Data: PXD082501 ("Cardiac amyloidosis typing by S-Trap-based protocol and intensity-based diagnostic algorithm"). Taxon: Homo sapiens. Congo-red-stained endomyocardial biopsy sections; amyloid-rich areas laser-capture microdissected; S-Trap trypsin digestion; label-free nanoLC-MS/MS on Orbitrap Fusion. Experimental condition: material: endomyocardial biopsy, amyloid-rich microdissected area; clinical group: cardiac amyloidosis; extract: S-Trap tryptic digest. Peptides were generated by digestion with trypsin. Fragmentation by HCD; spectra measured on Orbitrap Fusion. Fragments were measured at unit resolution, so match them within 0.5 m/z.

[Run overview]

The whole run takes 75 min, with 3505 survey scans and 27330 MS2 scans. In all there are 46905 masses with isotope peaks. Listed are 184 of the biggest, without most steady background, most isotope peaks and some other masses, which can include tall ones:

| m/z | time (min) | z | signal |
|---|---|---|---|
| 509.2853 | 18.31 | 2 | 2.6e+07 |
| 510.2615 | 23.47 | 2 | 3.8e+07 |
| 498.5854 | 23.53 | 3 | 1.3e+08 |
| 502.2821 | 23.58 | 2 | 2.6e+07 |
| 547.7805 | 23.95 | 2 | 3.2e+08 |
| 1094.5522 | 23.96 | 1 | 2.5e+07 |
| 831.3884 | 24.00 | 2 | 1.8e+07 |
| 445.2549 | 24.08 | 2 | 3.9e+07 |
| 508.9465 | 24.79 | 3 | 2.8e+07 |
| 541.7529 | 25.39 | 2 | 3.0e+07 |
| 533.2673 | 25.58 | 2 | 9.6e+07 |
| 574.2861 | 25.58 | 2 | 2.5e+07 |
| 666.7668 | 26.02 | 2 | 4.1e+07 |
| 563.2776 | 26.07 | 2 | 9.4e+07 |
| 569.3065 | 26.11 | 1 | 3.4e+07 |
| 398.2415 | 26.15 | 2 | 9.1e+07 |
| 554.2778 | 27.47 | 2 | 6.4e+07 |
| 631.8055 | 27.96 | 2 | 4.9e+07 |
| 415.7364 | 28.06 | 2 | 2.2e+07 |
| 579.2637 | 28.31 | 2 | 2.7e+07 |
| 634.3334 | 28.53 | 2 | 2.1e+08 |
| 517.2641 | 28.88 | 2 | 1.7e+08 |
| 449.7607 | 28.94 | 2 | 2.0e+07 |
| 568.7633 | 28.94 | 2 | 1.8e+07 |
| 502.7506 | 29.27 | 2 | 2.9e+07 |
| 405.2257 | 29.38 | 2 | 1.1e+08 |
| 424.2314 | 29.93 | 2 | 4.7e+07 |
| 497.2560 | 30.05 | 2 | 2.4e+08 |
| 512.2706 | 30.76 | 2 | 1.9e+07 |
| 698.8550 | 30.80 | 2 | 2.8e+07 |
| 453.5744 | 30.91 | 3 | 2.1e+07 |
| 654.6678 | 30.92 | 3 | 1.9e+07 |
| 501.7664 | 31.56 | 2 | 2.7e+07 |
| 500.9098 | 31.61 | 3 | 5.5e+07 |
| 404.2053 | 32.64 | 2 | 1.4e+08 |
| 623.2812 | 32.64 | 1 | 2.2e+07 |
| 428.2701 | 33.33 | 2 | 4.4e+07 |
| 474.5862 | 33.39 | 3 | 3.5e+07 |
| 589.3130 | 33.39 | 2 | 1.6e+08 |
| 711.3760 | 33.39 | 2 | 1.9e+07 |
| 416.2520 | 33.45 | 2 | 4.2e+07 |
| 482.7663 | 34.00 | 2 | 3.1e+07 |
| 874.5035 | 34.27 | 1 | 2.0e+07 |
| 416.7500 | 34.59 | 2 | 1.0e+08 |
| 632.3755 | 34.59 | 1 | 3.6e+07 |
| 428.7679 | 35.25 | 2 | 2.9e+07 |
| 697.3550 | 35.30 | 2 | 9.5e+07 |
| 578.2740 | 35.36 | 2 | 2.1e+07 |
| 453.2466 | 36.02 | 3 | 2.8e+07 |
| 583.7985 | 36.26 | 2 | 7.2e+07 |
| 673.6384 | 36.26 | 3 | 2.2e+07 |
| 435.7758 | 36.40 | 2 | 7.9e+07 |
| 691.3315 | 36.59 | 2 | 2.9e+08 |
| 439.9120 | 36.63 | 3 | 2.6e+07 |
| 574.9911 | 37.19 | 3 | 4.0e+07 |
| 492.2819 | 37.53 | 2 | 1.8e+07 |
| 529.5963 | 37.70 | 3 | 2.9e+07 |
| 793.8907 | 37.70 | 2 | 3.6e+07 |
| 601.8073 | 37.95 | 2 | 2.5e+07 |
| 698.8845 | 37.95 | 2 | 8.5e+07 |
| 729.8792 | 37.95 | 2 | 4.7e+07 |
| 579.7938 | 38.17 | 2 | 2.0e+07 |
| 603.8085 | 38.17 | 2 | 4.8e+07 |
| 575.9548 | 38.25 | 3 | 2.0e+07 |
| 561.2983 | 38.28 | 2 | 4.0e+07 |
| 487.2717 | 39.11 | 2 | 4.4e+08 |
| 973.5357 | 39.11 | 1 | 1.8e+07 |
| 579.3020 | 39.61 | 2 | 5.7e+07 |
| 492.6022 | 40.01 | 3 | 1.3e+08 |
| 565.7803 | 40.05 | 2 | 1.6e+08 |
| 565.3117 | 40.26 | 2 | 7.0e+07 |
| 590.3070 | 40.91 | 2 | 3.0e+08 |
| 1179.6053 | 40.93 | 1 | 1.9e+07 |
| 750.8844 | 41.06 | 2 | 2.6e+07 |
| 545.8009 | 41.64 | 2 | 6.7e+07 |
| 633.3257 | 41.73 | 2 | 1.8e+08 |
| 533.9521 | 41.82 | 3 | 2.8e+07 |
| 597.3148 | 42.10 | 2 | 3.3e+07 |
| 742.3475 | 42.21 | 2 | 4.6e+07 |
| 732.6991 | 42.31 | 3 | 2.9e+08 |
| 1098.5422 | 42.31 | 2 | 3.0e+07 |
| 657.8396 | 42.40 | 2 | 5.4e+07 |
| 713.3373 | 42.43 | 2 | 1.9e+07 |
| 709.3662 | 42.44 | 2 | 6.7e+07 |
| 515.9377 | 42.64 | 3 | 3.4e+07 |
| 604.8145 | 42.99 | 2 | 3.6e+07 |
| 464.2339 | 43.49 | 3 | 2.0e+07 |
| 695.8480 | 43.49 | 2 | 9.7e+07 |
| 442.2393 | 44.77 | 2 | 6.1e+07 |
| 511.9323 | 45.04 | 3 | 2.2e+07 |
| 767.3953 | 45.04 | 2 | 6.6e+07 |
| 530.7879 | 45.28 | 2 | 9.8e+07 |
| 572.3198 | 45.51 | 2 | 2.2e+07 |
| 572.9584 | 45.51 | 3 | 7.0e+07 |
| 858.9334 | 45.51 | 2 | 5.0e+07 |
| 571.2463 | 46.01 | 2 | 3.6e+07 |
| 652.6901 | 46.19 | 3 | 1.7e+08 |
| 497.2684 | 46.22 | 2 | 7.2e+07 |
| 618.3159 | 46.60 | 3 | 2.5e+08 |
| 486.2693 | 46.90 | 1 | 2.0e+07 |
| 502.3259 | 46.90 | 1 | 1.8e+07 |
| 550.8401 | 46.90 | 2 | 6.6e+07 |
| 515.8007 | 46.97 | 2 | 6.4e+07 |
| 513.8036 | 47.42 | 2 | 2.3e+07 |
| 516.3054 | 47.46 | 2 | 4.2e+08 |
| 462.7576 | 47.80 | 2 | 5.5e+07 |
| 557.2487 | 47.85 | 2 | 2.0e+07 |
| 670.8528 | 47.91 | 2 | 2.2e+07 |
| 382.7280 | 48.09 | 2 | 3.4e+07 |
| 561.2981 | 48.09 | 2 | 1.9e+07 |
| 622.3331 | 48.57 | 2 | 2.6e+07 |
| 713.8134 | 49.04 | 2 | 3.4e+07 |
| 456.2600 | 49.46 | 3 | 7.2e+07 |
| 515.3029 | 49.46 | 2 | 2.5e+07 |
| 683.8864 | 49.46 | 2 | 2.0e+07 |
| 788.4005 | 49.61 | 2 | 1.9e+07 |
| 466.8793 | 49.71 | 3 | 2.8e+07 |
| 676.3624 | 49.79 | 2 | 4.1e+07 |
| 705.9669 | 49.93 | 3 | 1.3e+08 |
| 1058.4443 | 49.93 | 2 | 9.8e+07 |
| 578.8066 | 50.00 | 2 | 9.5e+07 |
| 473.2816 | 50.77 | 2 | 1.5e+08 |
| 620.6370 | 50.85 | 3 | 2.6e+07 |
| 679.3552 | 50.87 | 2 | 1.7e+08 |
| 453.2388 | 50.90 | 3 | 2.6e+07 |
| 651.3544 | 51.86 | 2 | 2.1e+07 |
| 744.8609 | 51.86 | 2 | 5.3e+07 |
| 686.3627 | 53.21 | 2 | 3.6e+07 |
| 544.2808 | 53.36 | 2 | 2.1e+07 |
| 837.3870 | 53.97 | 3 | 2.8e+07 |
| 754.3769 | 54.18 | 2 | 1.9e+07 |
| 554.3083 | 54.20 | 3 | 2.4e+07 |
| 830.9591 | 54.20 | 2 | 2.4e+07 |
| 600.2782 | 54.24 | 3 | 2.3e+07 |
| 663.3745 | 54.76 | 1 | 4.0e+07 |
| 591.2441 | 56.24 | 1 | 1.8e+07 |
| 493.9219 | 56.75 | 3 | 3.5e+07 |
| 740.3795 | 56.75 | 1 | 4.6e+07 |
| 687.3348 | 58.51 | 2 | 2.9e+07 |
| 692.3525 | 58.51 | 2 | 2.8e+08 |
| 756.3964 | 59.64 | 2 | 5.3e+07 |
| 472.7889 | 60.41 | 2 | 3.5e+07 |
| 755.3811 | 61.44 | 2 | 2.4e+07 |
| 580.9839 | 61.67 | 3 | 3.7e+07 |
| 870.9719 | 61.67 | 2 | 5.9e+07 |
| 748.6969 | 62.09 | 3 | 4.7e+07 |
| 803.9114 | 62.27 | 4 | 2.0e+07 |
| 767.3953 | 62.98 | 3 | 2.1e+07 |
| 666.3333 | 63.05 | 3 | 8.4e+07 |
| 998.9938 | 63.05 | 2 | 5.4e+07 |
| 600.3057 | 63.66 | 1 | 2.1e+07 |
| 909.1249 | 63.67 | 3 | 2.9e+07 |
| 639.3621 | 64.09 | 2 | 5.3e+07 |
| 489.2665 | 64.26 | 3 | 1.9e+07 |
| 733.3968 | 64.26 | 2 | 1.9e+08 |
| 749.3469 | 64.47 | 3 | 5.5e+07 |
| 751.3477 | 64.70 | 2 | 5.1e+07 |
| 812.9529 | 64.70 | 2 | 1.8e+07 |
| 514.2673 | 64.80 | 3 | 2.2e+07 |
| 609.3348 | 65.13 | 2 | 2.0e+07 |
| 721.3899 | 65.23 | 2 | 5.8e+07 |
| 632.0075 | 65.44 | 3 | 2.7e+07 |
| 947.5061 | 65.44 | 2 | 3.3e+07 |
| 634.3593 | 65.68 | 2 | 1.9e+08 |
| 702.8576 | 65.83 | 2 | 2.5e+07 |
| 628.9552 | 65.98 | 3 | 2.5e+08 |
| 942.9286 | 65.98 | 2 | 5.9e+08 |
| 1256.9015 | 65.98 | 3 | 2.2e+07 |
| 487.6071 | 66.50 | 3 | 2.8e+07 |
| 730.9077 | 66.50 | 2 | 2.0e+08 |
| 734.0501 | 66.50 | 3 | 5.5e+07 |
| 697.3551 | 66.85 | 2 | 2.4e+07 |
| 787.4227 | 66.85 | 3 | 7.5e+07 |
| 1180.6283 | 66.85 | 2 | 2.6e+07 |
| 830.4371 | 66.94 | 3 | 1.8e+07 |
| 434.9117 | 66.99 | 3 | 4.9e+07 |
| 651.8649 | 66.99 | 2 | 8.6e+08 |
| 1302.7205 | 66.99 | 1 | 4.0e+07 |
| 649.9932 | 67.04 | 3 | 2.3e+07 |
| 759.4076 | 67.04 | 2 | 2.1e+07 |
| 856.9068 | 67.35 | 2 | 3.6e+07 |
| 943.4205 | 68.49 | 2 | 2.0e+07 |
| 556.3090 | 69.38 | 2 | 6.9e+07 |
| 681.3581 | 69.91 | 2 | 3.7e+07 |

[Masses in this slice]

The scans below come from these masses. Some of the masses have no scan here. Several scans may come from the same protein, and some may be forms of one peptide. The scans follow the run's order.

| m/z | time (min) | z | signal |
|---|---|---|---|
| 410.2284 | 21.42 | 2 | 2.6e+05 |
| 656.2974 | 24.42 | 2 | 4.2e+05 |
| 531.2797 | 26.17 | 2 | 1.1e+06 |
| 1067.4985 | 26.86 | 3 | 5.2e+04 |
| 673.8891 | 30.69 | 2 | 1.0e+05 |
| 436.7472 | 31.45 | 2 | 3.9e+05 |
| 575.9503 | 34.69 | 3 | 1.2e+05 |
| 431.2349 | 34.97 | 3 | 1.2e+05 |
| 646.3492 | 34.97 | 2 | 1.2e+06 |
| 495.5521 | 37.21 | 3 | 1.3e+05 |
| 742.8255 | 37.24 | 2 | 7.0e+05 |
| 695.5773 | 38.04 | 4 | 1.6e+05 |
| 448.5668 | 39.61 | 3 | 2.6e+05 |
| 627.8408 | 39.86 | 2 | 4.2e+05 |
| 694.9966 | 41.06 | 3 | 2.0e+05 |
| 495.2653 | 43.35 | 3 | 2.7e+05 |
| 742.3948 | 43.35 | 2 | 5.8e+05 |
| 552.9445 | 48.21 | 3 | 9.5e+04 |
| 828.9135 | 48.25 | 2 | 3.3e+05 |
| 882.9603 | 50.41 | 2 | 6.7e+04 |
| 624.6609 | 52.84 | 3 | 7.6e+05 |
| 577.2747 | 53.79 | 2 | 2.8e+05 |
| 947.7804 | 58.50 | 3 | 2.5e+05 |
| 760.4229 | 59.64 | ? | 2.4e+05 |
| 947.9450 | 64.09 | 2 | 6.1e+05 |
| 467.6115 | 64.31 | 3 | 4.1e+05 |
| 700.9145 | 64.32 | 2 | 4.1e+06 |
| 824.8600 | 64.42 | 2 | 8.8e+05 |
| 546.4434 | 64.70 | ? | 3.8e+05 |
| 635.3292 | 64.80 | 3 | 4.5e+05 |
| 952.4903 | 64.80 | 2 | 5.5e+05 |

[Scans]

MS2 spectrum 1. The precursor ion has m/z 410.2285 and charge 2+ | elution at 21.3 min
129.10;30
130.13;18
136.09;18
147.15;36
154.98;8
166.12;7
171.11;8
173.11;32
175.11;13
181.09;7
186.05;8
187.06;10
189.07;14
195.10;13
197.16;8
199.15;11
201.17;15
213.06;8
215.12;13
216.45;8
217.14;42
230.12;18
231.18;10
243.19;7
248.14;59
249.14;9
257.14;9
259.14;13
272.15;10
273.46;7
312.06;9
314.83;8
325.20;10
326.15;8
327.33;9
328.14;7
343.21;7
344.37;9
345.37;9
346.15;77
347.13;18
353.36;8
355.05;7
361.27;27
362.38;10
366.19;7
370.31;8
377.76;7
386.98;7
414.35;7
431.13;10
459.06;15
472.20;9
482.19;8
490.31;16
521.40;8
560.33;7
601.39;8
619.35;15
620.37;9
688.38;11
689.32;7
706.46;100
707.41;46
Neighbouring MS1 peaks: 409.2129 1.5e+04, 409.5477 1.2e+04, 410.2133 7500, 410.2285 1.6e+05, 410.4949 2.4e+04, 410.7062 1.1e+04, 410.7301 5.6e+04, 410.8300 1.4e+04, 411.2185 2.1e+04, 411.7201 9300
Peak labels: y1 +K = 147.15, y2 +T = 248.14, y3 +I = 361.27, y4 +E = 490.31, y5 +E = 619.35, y6 +S = 706.46, b2 +IS = 201.17, y1-H2O = 129.10, y3-H2O = 343.21, y5-H2O = 601.39, y6-H2O = 688.38, a2 = 173.11, y6 M+1 = 707.41
Rank 1: ISEEITK
Confidence: firm

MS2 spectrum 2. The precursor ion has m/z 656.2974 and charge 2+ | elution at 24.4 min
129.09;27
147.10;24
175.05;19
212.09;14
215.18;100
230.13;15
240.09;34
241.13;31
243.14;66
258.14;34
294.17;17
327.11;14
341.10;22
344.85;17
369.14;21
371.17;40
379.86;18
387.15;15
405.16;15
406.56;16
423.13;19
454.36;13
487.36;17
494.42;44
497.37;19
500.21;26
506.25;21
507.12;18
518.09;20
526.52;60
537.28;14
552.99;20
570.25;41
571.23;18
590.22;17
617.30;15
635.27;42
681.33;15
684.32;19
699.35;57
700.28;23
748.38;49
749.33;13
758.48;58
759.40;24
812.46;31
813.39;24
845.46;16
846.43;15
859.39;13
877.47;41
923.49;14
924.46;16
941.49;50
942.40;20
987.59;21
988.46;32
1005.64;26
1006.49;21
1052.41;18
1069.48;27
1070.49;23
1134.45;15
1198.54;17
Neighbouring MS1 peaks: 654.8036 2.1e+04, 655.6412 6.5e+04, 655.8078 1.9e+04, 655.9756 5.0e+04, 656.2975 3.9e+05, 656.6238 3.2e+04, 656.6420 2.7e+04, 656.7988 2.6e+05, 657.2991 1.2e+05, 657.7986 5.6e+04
Peak labels: y1 +K = 147.10, y2 +M(+15.99) = 294.17, y3 +E = 423.13, y4 +M(+15.99) = 570.25, y5 +E = 699.35, y6 +I = 812.46, y7 +E = 941.49, y8 +Q = 1069.48, y9 +E = 1198.54, b2 +IE = 243.14, b3 +Q = 371.17, b4 +E = 500.21, y1-H2O = 129.09, y3-H2O = 405.16, y5-H2O = 681.33, y8-NH3 = 1052.41, a2 = 215.18, y4 M+1 = 571.23, y5 M+1 = 700.28, y7 M+1 = 942.40, y8 M+1 = 1070.49
Rank 1: IEQEIEM(+15.99)EM(+15.99)K
Confidence: firm

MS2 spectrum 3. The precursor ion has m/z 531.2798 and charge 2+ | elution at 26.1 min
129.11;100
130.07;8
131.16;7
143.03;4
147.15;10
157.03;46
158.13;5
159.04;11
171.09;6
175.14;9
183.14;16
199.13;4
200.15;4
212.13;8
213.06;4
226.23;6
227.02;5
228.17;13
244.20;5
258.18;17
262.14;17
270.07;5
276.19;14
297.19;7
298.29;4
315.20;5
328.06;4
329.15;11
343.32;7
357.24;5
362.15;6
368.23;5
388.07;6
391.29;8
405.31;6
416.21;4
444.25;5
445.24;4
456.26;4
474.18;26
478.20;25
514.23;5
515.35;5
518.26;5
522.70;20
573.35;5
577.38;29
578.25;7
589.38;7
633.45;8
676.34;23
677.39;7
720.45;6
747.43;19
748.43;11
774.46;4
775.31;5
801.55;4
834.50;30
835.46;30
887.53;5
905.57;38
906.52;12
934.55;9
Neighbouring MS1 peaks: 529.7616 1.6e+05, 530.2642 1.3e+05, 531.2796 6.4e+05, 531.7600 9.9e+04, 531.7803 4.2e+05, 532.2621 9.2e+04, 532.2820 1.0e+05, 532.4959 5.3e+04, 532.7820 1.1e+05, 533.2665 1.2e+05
Peak labels: y1 +K = 147.15, y2 +E = 276.19, y3 +D = 391.29, y4 +S = 478.20, y5 +V = 577.38, y6 +V = 676.34, y7 +A = 747.43, y8 +S = 834.50, y9 +A = 905.57, b2 +GV = 157.03, b3 +A = 228.17, b4 +S = 315.20, y2-H2O = 258.18, b4-H2O = 297.19, b5-H2O = 368.23, a2 = 129.11, a3 = 200.15, y5 M+1 = 578.25, y6 M+1 = 677.39, y7 M+1 = 748.43, y9 M+1 = 906.52
Rank 1: GVASAVVSDEK
Confidence: firm

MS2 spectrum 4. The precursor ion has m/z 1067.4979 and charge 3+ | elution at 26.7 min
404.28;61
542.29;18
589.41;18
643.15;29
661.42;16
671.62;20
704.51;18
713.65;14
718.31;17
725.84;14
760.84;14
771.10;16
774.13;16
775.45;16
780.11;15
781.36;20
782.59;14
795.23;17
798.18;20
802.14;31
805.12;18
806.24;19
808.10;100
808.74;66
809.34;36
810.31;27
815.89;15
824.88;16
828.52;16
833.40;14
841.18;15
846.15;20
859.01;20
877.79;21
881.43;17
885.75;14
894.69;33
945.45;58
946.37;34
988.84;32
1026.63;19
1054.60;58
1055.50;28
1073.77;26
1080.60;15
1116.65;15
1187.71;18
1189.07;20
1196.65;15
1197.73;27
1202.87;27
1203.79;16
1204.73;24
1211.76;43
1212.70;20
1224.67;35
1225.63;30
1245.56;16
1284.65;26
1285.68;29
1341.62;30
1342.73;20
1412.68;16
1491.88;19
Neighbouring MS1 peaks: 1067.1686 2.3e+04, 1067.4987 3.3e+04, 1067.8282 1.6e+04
Peak labels: no assignments
Rank 1: unassigned

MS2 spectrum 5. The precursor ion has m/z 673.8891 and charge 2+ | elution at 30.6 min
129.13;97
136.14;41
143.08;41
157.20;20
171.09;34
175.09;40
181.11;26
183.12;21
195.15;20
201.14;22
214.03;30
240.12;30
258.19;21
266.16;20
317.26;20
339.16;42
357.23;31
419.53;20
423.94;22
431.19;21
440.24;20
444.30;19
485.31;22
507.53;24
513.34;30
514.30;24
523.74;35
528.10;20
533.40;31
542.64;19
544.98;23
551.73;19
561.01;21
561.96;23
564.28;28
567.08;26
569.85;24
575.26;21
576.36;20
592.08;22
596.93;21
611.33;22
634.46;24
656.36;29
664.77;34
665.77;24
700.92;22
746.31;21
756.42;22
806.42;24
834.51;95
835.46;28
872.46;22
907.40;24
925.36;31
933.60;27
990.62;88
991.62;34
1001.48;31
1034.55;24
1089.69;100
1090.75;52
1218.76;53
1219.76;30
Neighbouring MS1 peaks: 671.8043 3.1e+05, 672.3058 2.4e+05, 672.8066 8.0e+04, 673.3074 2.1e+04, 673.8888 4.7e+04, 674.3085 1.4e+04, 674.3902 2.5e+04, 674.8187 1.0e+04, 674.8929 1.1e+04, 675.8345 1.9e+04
Peak labels: y1 +R = 175.09, y5 = 533.40, y6 +T = 634.46, y8 +SI = 834.51, y9 +V = 933.60, y10 +G = 990.62, y11 +V = 1089.69, y12 +E = 1218.76, b2 +KE = 258.19, b3 +V = 357.23, b5 +GV = 513.34, y1-H2O = 157.20, b2-H2O = 240.12, b3-H2O = 339.16, a5 = 485.31, precursor-H2O^2 = 664.77, y8 M+1 = 835.46, y10 M+1 = 991.62, y11 M+1 = 1090.75, y12 M+1 = 1219.76
Rank 1: KEVGVSITGTTVR
Confidence: firm

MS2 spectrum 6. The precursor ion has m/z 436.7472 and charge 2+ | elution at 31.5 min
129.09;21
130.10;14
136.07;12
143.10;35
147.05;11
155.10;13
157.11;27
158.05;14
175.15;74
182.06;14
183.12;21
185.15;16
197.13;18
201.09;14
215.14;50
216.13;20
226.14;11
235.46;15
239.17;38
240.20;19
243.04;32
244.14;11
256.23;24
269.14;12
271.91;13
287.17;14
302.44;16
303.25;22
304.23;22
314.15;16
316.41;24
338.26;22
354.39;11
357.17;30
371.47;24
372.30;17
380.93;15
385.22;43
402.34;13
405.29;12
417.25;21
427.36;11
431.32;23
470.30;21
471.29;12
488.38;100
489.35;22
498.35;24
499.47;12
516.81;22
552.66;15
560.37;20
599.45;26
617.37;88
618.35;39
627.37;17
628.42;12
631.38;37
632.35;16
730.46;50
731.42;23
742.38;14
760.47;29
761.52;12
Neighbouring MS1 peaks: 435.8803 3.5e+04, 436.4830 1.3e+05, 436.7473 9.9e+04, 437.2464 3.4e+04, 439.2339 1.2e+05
Peak labels: y1 +R = 175.15, y2 +E = 304.23, y3 +I = 417.25, y4 +A = 488.38, y5 +E = 617.37, y6 +L = 730.46, b2 +AA = 143.10, b3 +L = 256.23, b4 +E = 385.22, y1-H2O = 157.11, y2-NH3 = 287.17, y4-H2O = 470.30, y4 M+1 = 489.35, y5 M+1 = 618.35, y6 M+1 = 731.42
Rank 1: AALEAIER
Confidence: firm

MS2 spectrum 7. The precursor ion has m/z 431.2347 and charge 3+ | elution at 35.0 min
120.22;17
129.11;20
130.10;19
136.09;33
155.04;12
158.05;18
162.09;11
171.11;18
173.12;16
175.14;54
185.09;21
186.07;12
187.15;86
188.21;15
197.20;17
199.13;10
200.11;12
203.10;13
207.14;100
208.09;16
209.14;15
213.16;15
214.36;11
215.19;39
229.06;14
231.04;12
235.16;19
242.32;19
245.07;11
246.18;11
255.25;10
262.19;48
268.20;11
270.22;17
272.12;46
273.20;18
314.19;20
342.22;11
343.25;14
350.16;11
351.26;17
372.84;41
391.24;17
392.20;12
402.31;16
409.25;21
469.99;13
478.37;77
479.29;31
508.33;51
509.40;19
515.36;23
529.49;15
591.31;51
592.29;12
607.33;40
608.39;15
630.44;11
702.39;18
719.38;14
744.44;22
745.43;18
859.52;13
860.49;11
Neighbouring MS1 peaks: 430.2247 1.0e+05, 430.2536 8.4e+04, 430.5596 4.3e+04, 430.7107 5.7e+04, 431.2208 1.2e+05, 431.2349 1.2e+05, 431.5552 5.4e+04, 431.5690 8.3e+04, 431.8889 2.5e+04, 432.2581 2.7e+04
Peak labels: y1 +R = 175.14, y2 +S = 262.19, y3 +E = 391.24, y4 +S = 478.37, y5 +I = 591.31, y6 +Q = 719.38, b2 +TI = 215.19, b3 +V = 314.19, y6-NH3 = 702.39, b2-H2O = 197.20, a2 = 187.15, b7^2 or y6-H2O^2 = 351.26, y4 M+1 = 479.29, y5 M+1 = 592.29
Rank 1: TIVSTAQISESR
Confidence: firm

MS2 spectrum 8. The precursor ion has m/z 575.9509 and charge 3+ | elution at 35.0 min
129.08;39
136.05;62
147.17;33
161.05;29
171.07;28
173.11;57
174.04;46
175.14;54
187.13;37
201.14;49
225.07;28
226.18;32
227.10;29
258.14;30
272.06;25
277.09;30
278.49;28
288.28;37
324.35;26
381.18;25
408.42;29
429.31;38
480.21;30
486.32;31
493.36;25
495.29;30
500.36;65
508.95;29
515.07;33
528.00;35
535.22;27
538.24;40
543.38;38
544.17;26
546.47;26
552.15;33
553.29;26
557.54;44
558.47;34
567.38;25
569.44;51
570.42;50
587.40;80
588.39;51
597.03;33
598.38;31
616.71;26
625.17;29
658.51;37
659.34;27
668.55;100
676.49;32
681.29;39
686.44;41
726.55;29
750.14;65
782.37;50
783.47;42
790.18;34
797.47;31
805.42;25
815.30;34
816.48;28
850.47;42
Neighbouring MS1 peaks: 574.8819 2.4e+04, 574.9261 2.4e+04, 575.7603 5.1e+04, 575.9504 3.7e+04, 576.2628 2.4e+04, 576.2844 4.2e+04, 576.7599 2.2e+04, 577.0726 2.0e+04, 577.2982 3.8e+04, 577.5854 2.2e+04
Peak labels: y1 +K = 147.17, y3 +SF = 381.18, y4 +N = 495.29, y5 +G = 552.15, y6 +E = 681.29, y7 +T = 782.37, b4 = 486.32, b5 +T = 587.40, b6 +V = 686.44, b7^2 +E = 408.42, b11^2 = 616.71, y5-NH3 = 535.22, a1 or y1-H2O = 129.08
Rank 1: RLSETVEETEGNSFK
Confidence: firm

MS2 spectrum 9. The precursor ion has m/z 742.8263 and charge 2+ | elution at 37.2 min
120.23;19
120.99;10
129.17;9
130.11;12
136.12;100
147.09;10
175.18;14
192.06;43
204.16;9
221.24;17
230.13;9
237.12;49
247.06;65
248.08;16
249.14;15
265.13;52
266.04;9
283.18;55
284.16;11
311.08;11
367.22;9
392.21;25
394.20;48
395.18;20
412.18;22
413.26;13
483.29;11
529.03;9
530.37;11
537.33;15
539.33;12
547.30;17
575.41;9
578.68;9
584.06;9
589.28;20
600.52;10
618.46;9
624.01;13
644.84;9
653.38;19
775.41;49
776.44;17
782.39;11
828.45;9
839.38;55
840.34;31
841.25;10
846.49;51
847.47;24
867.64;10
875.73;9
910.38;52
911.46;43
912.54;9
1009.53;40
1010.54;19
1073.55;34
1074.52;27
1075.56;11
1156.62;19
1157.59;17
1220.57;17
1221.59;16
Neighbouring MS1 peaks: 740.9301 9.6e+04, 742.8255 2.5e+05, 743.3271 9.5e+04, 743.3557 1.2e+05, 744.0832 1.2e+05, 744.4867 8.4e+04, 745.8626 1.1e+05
Peak labels: y1 +K = 147.09, y2 +G = 204.16, y4 +TS = 392.21, y5 +M(+15.99) = 539.33, y6 +N = 653.38, y7 +E = 782.39, y8 +G = 839.38, y9 +A = 910.38, y10 +Y = 1073.55, y10^2 = 537.33, y11 +F = 1220.57, b2 +YT = 265.13, b3 +F = 412.18, y1-H2O = 129.17, y1-NH3 = 130.11, b2-H2O = 247.06, b3-H2O = 394.20, a2 = 237.12, a4 = 547.30, imm F = 120.23, y8 M+1 = 840.34, y10 M+1 = 1074.52, y11 M+1 = 1221.59
Rank 1: YTFYAGENM(+15.99)TSGK
Confidence: firm

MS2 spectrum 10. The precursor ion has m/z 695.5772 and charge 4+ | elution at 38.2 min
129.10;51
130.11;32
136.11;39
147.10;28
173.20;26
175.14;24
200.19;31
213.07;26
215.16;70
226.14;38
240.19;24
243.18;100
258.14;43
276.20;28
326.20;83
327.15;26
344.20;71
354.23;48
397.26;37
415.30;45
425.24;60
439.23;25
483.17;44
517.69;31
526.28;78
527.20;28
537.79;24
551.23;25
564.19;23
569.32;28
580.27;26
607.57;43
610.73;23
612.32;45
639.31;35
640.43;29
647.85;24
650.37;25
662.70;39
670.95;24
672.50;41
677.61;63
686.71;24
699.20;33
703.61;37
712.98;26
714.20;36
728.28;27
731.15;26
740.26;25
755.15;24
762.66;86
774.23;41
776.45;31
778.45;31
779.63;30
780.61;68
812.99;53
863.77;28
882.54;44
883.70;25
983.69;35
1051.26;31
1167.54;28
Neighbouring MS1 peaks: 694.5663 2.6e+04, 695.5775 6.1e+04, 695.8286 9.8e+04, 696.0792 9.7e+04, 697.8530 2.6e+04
Peak labels: y1 +K = 147.10, y2 +E = 276.20, y3 +Y = 439.23, y4 +S = 526.28, y5 +L = 639.31, y6 +H = 776.45, y8 +QM(+15.99) = 1051.26, y10^2 +QD = 647.85, y12^2 +TQ = 762.66, y14^2 +TT = 863.77, b2 +LE = 243.18, b3 +T = 344.20, y1-H2O = 129.10, b7-H2O = 650.37, a2 = 215.16, y13^2 or y21^3 = 812.99, imm Y = 136.11, y4 M+1 = 527.20
Rank 1: LETVPGAQEETTTQQDQM(+15.99)HLSYEK
Confidence: firm

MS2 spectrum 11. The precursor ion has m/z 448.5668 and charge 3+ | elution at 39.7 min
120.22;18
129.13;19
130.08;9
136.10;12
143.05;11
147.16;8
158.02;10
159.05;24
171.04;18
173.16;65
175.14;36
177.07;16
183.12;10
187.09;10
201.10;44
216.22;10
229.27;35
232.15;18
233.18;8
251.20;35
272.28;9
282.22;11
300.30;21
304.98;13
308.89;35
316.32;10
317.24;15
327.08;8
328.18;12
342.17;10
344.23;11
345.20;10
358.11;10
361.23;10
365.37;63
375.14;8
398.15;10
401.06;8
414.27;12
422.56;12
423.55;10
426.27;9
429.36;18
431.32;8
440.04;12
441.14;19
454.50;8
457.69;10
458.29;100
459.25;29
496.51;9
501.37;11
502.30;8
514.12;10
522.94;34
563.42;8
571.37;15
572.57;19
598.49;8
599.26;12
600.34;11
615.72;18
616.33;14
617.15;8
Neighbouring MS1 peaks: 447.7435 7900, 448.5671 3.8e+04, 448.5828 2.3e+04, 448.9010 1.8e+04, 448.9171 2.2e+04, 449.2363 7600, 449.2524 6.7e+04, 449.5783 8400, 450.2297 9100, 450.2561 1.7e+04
Peak labels: y1 +R = 175.14, y2 +G = 232.15, y3 +E = 361.23, y4 +P = 458.29, y5 +L = 571.37, y9^2 = 522.94, y10^2 +V = 572.57, b2 +SL = 201.10, b3 +V = 300.30, b4 +E = 429.36, y3-NH3 = 344.23, y10-H2O^2 = 563.42, b2-H2O = 183.12, b3-H2O = 282.22, a2 = 173.16, a3 = 272.28, y4 M+1 = 459.25
Rank 1: SLVEESQLPEGR
Confidence: firm

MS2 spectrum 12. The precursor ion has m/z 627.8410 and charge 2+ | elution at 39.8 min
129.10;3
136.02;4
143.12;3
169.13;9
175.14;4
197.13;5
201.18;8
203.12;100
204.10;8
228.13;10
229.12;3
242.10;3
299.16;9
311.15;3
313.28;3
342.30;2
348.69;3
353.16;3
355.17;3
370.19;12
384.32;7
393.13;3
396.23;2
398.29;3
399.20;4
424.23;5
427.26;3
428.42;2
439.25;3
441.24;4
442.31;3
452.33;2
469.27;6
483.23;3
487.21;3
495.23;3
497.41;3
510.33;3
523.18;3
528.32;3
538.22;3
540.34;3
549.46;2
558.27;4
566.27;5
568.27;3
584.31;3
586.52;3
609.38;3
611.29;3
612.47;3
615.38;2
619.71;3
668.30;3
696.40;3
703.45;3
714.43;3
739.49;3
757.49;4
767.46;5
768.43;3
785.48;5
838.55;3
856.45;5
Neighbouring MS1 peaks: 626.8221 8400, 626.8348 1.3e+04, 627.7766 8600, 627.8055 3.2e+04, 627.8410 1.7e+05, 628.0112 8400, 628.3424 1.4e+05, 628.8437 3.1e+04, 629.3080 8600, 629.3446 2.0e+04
Peak labels: y2 +PS = 203.12, y4 +PV = 399.20, b2 +VQ = 228.13, b3 +A = 299.16, b4 +A = 370.19, b5 +V = 469.27, b8 +GTS = 714.43, b9 +A = 785.48, b10 +A = 856.45, b4-NH3 = 353.16, b7-H2O = 609.38, b8-H2O = 696.40, b9-H2O = 767.46, a4 = 342.30, a5 = 441.24
Rank 1: VQAAVGTSAAPVPS
Confidence: firm

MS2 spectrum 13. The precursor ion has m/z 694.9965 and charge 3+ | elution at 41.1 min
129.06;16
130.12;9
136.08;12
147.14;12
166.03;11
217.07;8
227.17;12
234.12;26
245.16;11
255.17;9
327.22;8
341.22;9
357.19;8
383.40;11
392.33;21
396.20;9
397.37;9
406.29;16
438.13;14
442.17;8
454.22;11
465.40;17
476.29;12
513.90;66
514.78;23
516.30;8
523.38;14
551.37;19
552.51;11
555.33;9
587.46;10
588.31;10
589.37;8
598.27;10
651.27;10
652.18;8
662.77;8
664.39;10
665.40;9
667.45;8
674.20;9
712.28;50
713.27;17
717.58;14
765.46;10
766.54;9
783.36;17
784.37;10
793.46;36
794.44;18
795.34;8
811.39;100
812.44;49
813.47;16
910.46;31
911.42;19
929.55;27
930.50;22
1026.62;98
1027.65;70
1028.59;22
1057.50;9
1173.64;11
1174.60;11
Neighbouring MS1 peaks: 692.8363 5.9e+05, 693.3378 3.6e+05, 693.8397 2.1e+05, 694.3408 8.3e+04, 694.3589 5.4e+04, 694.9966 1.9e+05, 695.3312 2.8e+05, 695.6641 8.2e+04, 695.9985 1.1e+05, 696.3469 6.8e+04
Peak labels: y1 +K = 147.14, y2 +S = 234.12, y4 +IE = 476.29, y5 +I = 589.37, y6 +Q = 717.58, y8 +PD = 929.55, y8^2 = 465.40, y9 +P = 1026.62, y9^2 = 513.90, y10 +M(+15.99) = 1173.64, y10^2 = 587.46, b3 +EEH = 396.20, b5 +SD = 598.27, b6 +N = 712.28, b7 +V = 811.39, b7^2 = 406.29, b8 +V = 910.46, b9 +M(+15.99) = 1057.50, b7-H2O = 793.46, a7 = 783.36, b6 M+1 = 713.27, b7-H2O M+1 = 794.44, b7 M+1 = 812.44, b8 M+1 = 911.42, y9 M+1 = 1027.65
Rank 1: EEHSDNVVM(+15.99)PPDQIIESK
Confidence: firm

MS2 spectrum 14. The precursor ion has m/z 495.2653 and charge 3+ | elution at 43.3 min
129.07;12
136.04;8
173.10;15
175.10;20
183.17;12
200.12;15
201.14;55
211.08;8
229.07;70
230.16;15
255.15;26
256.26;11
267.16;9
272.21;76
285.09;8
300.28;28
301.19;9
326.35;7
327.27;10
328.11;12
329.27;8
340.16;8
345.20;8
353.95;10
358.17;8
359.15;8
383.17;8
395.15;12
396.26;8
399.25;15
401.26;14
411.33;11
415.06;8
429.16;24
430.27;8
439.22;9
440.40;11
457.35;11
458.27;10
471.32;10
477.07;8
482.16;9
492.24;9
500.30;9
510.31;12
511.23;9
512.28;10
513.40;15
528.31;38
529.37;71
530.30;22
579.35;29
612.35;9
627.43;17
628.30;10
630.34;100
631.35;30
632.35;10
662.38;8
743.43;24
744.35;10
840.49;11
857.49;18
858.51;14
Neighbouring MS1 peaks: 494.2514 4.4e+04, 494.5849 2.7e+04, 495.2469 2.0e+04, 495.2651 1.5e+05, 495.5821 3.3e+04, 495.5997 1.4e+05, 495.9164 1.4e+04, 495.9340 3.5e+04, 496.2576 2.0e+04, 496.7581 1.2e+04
Peak labels: y1 +R = 175.10, y2 +P = 272.21, y3 +E = 401.26, y4 +Q = 529.37, y5 +T = 630.34, y6 +I = 743.43, y7 +N = 857.49, y7^2 = 429.16, b2 +VE = 229.07, b4 +VE = 457.35, b5 +A = 528.31, b6 +V = 627.43, y2-NH3 = 255.15, y4-NH3 = 512.28, y5-H2O = 612.35, y7-NH3 = 840.49, b2-H2O = 211.08, b4-H2O = 439.22, b5-H2O = 510.31, a2 = 201.14, a3 = 300.28, a5 = 500.30, y4 M+1 = 530.30, y5 M+1 = 631.35, y6 M+1 = 744.35
Rank 1: VEVEAVNITQEPR
Confidence: firm

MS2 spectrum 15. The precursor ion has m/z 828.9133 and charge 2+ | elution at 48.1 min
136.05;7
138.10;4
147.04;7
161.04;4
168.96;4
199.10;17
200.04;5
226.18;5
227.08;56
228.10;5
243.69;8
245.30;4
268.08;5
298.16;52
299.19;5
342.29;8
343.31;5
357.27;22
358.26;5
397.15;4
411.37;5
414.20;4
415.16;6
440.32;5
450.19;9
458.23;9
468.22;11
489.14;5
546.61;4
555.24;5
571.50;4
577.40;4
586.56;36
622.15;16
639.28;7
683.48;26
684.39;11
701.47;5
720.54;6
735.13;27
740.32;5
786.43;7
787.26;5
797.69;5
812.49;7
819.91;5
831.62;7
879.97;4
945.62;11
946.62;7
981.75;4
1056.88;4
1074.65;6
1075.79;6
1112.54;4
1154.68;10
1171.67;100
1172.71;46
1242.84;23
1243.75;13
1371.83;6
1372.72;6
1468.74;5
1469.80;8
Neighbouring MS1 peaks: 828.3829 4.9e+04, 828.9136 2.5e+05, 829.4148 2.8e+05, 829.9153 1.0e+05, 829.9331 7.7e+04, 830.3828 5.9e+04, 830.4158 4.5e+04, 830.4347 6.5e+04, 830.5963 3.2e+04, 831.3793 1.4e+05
Peak labels: y1 +K = 147.04, y3 +PL = 357.27, y6 +PQT = 683.48, y8 +DF = 945.62, y9 +E = 1074.65, y10 +P = 1171.67, y11 +A = 1242.84, y11^2 = 622.15, y12 +E = 1371.83, y13 +P = 1468.74, y13^2 = 735.13, b4 = 415.16, y4-H2O = 440.32, y7-H2O = 812.49, y10-NH3 = 1154.68, b3-H2O = 268.08, b4-H2O = 397.15, b5-H2O = 468.22, a2 = 161.04, a6 = 555.24, y4 or a5 = 458.23, y5 or y10^2 = 586.56, y3 M+1 = 358.26, y6 M+1 = 684.39, y8 M+1 = 946.62, y10 M+1 = 1172.71, y11 M+1 = 1243.75, y12 M+1 = 1372.72
Rank 1: STPEAPEDFPQTPLK
Confidence: firm

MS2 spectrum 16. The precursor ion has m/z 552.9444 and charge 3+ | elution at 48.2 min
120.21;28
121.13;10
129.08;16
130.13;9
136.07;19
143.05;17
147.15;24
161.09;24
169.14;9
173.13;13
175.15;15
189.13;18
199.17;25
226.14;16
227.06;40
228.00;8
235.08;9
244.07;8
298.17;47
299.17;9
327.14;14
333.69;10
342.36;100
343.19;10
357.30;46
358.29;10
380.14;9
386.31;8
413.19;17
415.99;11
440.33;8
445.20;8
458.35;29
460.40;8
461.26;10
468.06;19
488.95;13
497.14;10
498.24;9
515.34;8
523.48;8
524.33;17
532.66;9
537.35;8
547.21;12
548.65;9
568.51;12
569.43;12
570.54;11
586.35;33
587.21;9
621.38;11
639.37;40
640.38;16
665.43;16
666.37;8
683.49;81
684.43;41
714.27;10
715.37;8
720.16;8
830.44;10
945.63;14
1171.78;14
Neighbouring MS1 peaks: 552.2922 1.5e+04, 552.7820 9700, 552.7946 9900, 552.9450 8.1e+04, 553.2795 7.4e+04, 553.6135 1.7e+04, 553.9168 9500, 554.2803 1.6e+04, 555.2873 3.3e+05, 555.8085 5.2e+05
The same neutral mass as scan 15, in a different charge state and at about the same time. Recurring here: scan 15's y1, y3, y6, y8 and y10.
Peak labels: y1 +K = 147.15, y3 +PL = 357.30, y4 +T = 458.35, y5 +Q = 586.35, y6 +P = 683.49, y6^2 = 342.36, y7 +F = 830.44, y7^2 = 415.99, y8 +D = 945.63, y10 +PE = 1171.78, b2 +ST = 189.13, y4-H2O = 440.33, y6-H2O = 665.43, a2 = 161.09, precursor-H2O^3 = 547.21, imm F = 120.21, y3 M+1 = 358.29, y5 M+1 = 587.21, y6 M+1 = 684.43
Rank 1: STPEAPEDFPQTPLK
Confidence: good

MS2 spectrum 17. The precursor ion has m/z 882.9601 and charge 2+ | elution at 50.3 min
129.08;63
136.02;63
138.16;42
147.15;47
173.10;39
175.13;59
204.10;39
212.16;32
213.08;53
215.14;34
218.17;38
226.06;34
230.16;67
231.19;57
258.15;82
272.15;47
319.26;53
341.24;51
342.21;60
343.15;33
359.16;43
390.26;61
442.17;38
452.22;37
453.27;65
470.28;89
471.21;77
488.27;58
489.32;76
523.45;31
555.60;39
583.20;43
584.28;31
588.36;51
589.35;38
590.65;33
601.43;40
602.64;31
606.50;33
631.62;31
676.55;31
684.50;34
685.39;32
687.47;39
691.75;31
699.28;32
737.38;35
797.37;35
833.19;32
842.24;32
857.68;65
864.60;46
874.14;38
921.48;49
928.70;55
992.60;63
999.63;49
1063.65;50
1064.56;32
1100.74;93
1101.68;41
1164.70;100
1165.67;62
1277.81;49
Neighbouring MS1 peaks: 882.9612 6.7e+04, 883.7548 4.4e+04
Peak labels: y1 +K = 147.15, y2 +A = 218.17, y3 +T = 319.26, y4 +A = 390.26, y5 +V = 489.32, y6 +V = 588.36, y7 +V = 687.47, y9 +SM(+15.99) = 921.48, y10 +A = 992.60, y11 +A = 1063.65, y12 +T = 1164.70, y13 +I = 1277.81, b2 +QE = 258.15, b3 +T = 359.16, b4 +E = 488.27, b5 +I = 601.43, b3-NH3 = 342.21, b4-H2O = 470.28, a2 = 230.16, precursor-H2O^2 = 874.14, y11 M+1 = 1064.56, y12 M+1 = 1165.67
Rank 1: QETEITAASM(+15.99)VVVATAK
Confidence: firm

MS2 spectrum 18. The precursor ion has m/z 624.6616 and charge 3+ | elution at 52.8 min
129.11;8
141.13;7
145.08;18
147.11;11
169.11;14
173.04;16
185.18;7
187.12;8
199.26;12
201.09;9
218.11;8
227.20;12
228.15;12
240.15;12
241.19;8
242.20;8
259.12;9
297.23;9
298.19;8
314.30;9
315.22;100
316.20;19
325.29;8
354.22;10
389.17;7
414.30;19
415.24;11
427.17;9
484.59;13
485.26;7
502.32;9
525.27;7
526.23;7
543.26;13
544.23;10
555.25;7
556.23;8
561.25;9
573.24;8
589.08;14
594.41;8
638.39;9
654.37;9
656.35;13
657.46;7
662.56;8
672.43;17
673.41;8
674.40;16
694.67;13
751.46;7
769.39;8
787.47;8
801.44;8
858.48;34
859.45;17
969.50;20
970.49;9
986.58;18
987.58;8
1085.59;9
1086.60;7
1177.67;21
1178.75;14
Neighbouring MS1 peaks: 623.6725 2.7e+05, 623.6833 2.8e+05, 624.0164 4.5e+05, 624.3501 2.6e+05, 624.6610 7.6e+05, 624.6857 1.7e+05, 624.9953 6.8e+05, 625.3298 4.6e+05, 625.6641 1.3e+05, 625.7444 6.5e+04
Peak labels: y1 +K = 147.11, y2 +A = 218.11, y3 +P = 315.22, y4 +V = 414.30, y6 +EE = 672.43, y7 +E = 801.44, y8 +G = 858.48, y9 +Q = 986.58, y10 +V = 1085.59, b2 +AT = 173.04, b6 = 561.25, b7 +L = 674.40, b8 +L = 787.47, y1-H2O = 129.11, y3-H2O = 297.23, y5-H2O = 525.27, y5-NH3 = 526.23, y6-H2O = 654.37, y9-NH3 = 969.50, b8-H2O = 769.39, a2 = 145.08, y6 M+1 = 673.41, y8 M+1 = 859.45, y9-NH3 M+1 = 970.49, y9 M+1 = 987.58, y10 M+1 = 1086.60
Rank 1: ATSTAELLVQGEEEVPAK
Confidence: firm

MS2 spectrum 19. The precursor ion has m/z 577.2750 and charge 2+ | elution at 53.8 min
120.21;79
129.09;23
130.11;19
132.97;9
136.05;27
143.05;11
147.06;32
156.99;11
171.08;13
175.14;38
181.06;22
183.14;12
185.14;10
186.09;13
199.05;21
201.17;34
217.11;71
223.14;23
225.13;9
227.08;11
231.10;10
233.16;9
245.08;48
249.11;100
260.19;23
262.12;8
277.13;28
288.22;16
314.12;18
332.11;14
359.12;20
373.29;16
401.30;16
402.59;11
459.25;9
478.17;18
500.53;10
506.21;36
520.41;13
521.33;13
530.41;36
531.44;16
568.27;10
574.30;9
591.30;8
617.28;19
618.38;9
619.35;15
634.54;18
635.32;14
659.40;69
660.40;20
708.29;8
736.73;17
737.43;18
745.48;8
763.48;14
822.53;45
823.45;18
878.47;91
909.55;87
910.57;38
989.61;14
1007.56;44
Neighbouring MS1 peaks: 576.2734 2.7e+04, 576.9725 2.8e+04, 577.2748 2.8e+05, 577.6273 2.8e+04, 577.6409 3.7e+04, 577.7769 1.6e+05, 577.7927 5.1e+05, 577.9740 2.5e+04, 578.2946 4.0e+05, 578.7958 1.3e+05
Peak labels: y1 +R = 175.14, y2 +L = 288.22, y3 +L = 401.30, y4 +E = 530.41, y5 +E = 659.40, y6 +Y = 822.53, y7 +S = 909.55, b2 +DE = 245.08, b3 +S = 332.11, b2-H2O = 227.08, b3-H2O = 314.12, a2 = 217.11, precursor-H2O^2 = 568.27, imm Y = 136.05, y4 M+1 = 531.44, y5 M+1 = 660.40, y6 M+1 = 823.45, y7 M+1 = 910.57
Rank 1: DESYEELLR
Confidence: firm

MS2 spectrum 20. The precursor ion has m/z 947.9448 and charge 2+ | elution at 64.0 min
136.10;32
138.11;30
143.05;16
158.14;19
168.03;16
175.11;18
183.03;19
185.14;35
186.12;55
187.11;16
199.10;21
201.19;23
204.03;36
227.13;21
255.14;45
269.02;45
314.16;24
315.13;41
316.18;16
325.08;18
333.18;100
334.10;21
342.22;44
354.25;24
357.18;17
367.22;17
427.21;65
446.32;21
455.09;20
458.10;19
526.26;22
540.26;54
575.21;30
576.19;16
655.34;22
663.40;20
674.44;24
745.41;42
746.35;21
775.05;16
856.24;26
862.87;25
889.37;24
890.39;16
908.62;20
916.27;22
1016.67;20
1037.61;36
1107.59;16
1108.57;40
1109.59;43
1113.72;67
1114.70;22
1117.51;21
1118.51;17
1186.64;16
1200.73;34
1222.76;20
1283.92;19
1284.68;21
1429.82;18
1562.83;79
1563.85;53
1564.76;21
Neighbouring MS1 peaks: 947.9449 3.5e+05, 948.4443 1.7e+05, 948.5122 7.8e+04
Peak labels: y2 +GK = 204.03, y4 +IE = 446.32, y5 +E = 575.21, y6 +V = 674.44, y7 +A = 745.41, y8 +Y = 908.62, y8^2 = 455.09, y9 +E = 1037.61, y10 +A = 1108.57, y14 = 1562.83, b2 +NA = 186.12, b2-H2O = 168.03, b3-H2O = 315.13, a2 = 158.14, y3 or b3 = 333.18, imm Y = 136.10, y7 M+1 = 746.35, y14 M+1 = 1563.85
Rank 1: NAM(+15.99)PEDIAEYAVEIEGK
Confidence: firm

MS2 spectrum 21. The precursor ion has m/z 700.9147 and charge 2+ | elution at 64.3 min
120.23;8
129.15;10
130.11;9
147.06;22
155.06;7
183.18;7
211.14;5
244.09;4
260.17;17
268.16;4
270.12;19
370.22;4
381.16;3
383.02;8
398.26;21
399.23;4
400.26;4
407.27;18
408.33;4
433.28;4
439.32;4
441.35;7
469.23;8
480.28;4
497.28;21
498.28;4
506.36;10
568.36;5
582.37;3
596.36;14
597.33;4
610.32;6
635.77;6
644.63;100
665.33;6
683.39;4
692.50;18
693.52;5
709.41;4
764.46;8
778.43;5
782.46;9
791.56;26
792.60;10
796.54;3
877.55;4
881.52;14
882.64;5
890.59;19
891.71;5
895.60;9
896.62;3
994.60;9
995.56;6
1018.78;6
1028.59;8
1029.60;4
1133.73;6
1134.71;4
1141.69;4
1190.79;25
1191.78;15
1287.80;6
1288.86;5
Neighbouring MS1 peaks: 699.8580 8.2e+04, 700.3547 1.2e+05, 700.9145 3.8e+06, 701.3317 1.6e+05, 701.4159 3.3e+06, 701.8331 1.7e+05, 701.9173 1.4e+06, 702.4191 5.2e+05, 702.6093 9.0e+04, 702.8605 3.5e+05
Peak labels: y1 +K = 147.06, y2 +I = 260.17, y3 +F = 407.27, y4 +V = 506.36, y6 +SV = 692.50, y7 +V = 791.56, y8 +V = 890.59, y9 +Q = 1018.78, y10 +D = 1133.73, y11 +G = 1190.79, y12 +P = 1287.80, y12^2 = 644.63, b2 +IP = 211.14, b3 +G = 268.16, b6 +DQV = 610.32, b7 +V = 709.41, b8 +S = 796.54, b9 +V = 895.60, b10 +V = 994.60, b11 +F = 1141.69, y1-H2O = 129.15, b8-H2O = 778.43, b9-H2O = 877.55, a2 = 183.18, a6 = 582.37, imm F = 120.23, y3 M+1 = 408.33, y6 M+1 = 693.52, y7 M+1 = 792.60, y8 M+1 = 891.71, b9 M+1 = 896.62, b10 M+1 = 995.56, y10 M+1 = 1134.71, y11 M+1 = 1191.78, y12 M+1 = 1288.86
Rank 1: IPGDQVVSVVFIK
Confidence: firm

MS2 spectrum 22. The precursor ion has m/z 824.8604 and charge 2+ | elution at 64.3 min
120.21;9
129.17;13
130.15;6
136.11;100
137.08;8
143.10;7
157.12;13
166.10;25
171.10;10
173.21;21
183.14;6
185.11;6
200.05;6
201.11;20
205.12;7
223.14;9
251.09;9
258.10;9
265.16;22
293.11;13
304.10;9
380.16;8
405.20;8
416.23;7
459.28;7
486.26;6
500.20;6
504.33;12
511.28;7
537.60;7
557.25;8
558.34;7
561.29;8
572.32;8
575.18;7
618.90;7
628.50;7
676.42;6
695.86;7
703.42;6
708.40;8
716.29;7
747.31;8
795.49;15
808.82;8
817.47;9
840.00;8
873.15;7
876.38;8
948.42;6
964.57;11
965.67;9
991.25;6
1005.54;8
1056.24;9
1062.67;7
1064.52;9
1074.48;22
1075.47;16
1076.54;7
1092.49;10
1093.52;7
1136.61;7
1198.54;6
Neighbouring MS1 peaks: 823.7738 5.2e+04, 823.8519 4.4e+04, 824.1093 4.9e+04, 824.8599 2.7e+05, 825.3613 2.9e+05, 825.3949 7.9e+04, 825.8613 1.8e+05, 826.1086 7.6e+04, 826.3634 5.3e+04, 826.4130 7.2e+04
Peak labels: y1 +F = 166.10, y2 +V = 265.16, y9 = 1074.48, b2 +TV = 201.11, b3 +G = 258.10, b4 +M(+15.99) = 405.20, b5 +V = 504.33, b6 +A = 575.18, b8 +GD = 747.31, b9 +E = 876.38, b10 +E = 1005.54, b11 +S = 1092.49, b2-H2O = 183.14, b5-H2O = 486.26, a2 = 173.21, a11 = 1064.52, y4 or b6-H2O = 557.25, imm F = 120.21, imm Y = 136.11, y9 M+1 = 1075.47, b11 M+1 = 1093.52
Rank 1: TVGM(+15.99)VAGDEESYEVF
Confidence: firm

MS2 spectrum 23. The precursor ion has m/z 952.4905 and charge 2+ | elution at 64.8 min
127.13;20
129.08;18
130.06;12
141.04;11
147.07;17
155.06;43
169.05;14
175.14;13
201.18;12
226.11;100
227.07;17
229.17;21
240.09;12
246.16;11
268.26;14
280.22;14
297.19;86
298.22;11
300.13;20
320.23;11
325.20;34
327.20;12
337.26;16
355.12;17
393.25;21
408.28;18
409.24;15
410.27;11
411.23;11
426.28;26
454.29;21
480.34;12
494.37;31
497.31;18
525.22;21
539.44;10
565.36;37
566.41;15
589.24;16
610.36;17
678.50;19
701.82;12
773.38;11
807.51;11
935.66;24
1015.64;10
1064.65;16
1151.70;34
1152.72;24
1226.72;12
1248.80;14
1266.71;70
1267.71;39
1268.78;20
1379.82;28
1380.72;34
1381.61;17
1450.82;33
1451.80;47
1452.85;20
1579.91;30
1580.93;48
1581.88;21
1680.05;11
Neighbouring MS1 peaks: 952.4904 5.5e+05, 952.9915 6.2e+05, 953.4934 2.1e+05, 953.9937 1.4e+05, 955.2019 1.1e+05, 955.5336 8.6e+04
Peak labels: y1 +K = 147.07, y2 +V = 246.16, y3 +F = 393.25, y4 +T = 494.37, y5 +A = 565.36, y6 +I = 678.50, y7 +E = 807.51, y8 +Q = 935.66, y9 +E = 1064.65, y10 +S = 1151.70, y11 +D = 1266.71, y12 +L = 1379.82, y13 +A = 1450.82, y14 +E = 1579.91, b2 +GP = 155.06, b3 +A = 226.11, b4 +V = 325.20, b5 +E = 454.29, b6 +A = 525.22, b12 = 1226.72, y1-H2O = 129.08, y2-NH3 = 229.17, a2 = 127.13, a4 = 297.19, a5 = 426.28, a6 = 497.31, a7 = 610.36, y5 M+1 = 566.41, y10 M+1 = 1152.72, y11 M+1 = 1267.71
Rank 1: GPAVEALDSEQEIATFVK
Confidence: firm

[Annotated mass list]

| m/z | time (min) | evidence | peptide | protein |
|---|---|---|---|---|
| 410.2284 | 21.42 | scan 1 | ISEEITK | TTN (or a close relative) |
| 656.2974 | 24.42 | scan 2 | IEQEIEM(+15.99)EM(+15.99)K | TTN |
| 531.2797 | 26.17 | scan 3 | GVASAVVSDEK | TTN |
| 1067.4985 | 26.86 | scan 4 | not assigned | - |
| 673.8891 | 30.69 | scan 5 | KEVGVSITGTTVR | TTN |
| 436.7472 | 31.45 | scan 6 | AALEAIER | CPT1B |
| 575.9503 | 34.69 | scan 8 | RLSETVEETEGNSFK | TTN |
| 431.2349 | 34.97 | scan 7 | TIVSTAQISESR | TTN |
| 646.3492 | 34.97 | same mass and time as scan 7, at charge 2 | TIVSTAQISESR | TTN |
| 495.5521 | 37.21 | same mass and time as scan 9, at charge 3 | YTFYAGENM(+15.99)TSGK | TTN |
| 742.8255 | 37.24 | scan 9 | YTFYAGENM(+15.99)TSGK | TTN |
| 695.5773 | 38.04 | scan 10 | LETVPGAQEETTTQQDQM(+15.99)HLSYEK | TTN |
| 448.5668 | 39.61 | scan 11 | SLVEESQLPEGR | TTN |
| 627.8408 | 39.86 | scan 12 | VQAAVGTSAAPVPS | APOE |
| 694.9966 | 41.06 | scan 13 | EEHSDNVVM(+15.99)PPDQIIESK | TTN |
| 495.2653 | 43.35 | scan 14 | VEVEAVNITQEPR | TTN |
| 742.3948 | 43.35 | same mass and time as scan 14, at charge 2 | VEVEAVNITQEPR | TTN |
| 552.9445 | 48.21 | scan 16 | STPEAPEDFPQTPLK | TTN |
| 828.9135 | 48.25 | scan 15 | STPEAPEDFPQTPLK | TTN |
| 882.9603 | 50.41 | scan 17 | QETEITAASM(+15.99)VVVATAK | TTN |
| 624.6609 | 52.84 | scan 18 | ATSTAELLVQGEEEVPAK | TTN |
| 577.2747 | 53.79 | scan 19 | DESYEELLR | TTN |
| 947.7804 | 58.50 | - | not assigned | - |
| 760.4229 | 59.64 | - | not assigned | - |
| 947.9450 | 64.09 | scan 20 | NAM(+15.99)PEDIAEYAVEIEGK | TTN |
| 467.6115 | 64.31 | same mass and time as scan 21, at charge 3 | IPGDQVVSVVFIK | HSPG2 |
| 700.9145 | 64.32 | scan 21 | IPGDQVVSVVFIK | HSPG2 |
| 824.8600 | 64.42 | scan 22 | TVGM(+15.99)VAGDEESYEVF | CKMT2 |
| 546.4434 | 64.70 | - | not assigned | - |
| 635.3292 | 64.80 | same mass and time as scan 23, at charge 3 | GPAVEALDSEQEIATFVK | TTN |
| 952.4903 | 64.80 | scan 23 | GPAVEALDSEQEIATFVK | TTN |

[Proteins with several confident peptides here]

- Scans 1, 2, 3, 5, 7, 8, 9, 10, 11, 13, 14, 15, 16, 17, 18, 19, 20 and 23: 17 peptides of Titin (TTN, Q8WZ42). These scans cover residues 185-202, 206-217, 539-545, 557-573, 577-600, 900-912, 1799-1810, 2024-2032, 2602-2614, 3444-3453, 3727-3759, 4026-4043, 4108-4120, 4238-4248, 9181-9195 and 12295-12311 of its 34350 residues. 1 of the peptides could also come from a close relative.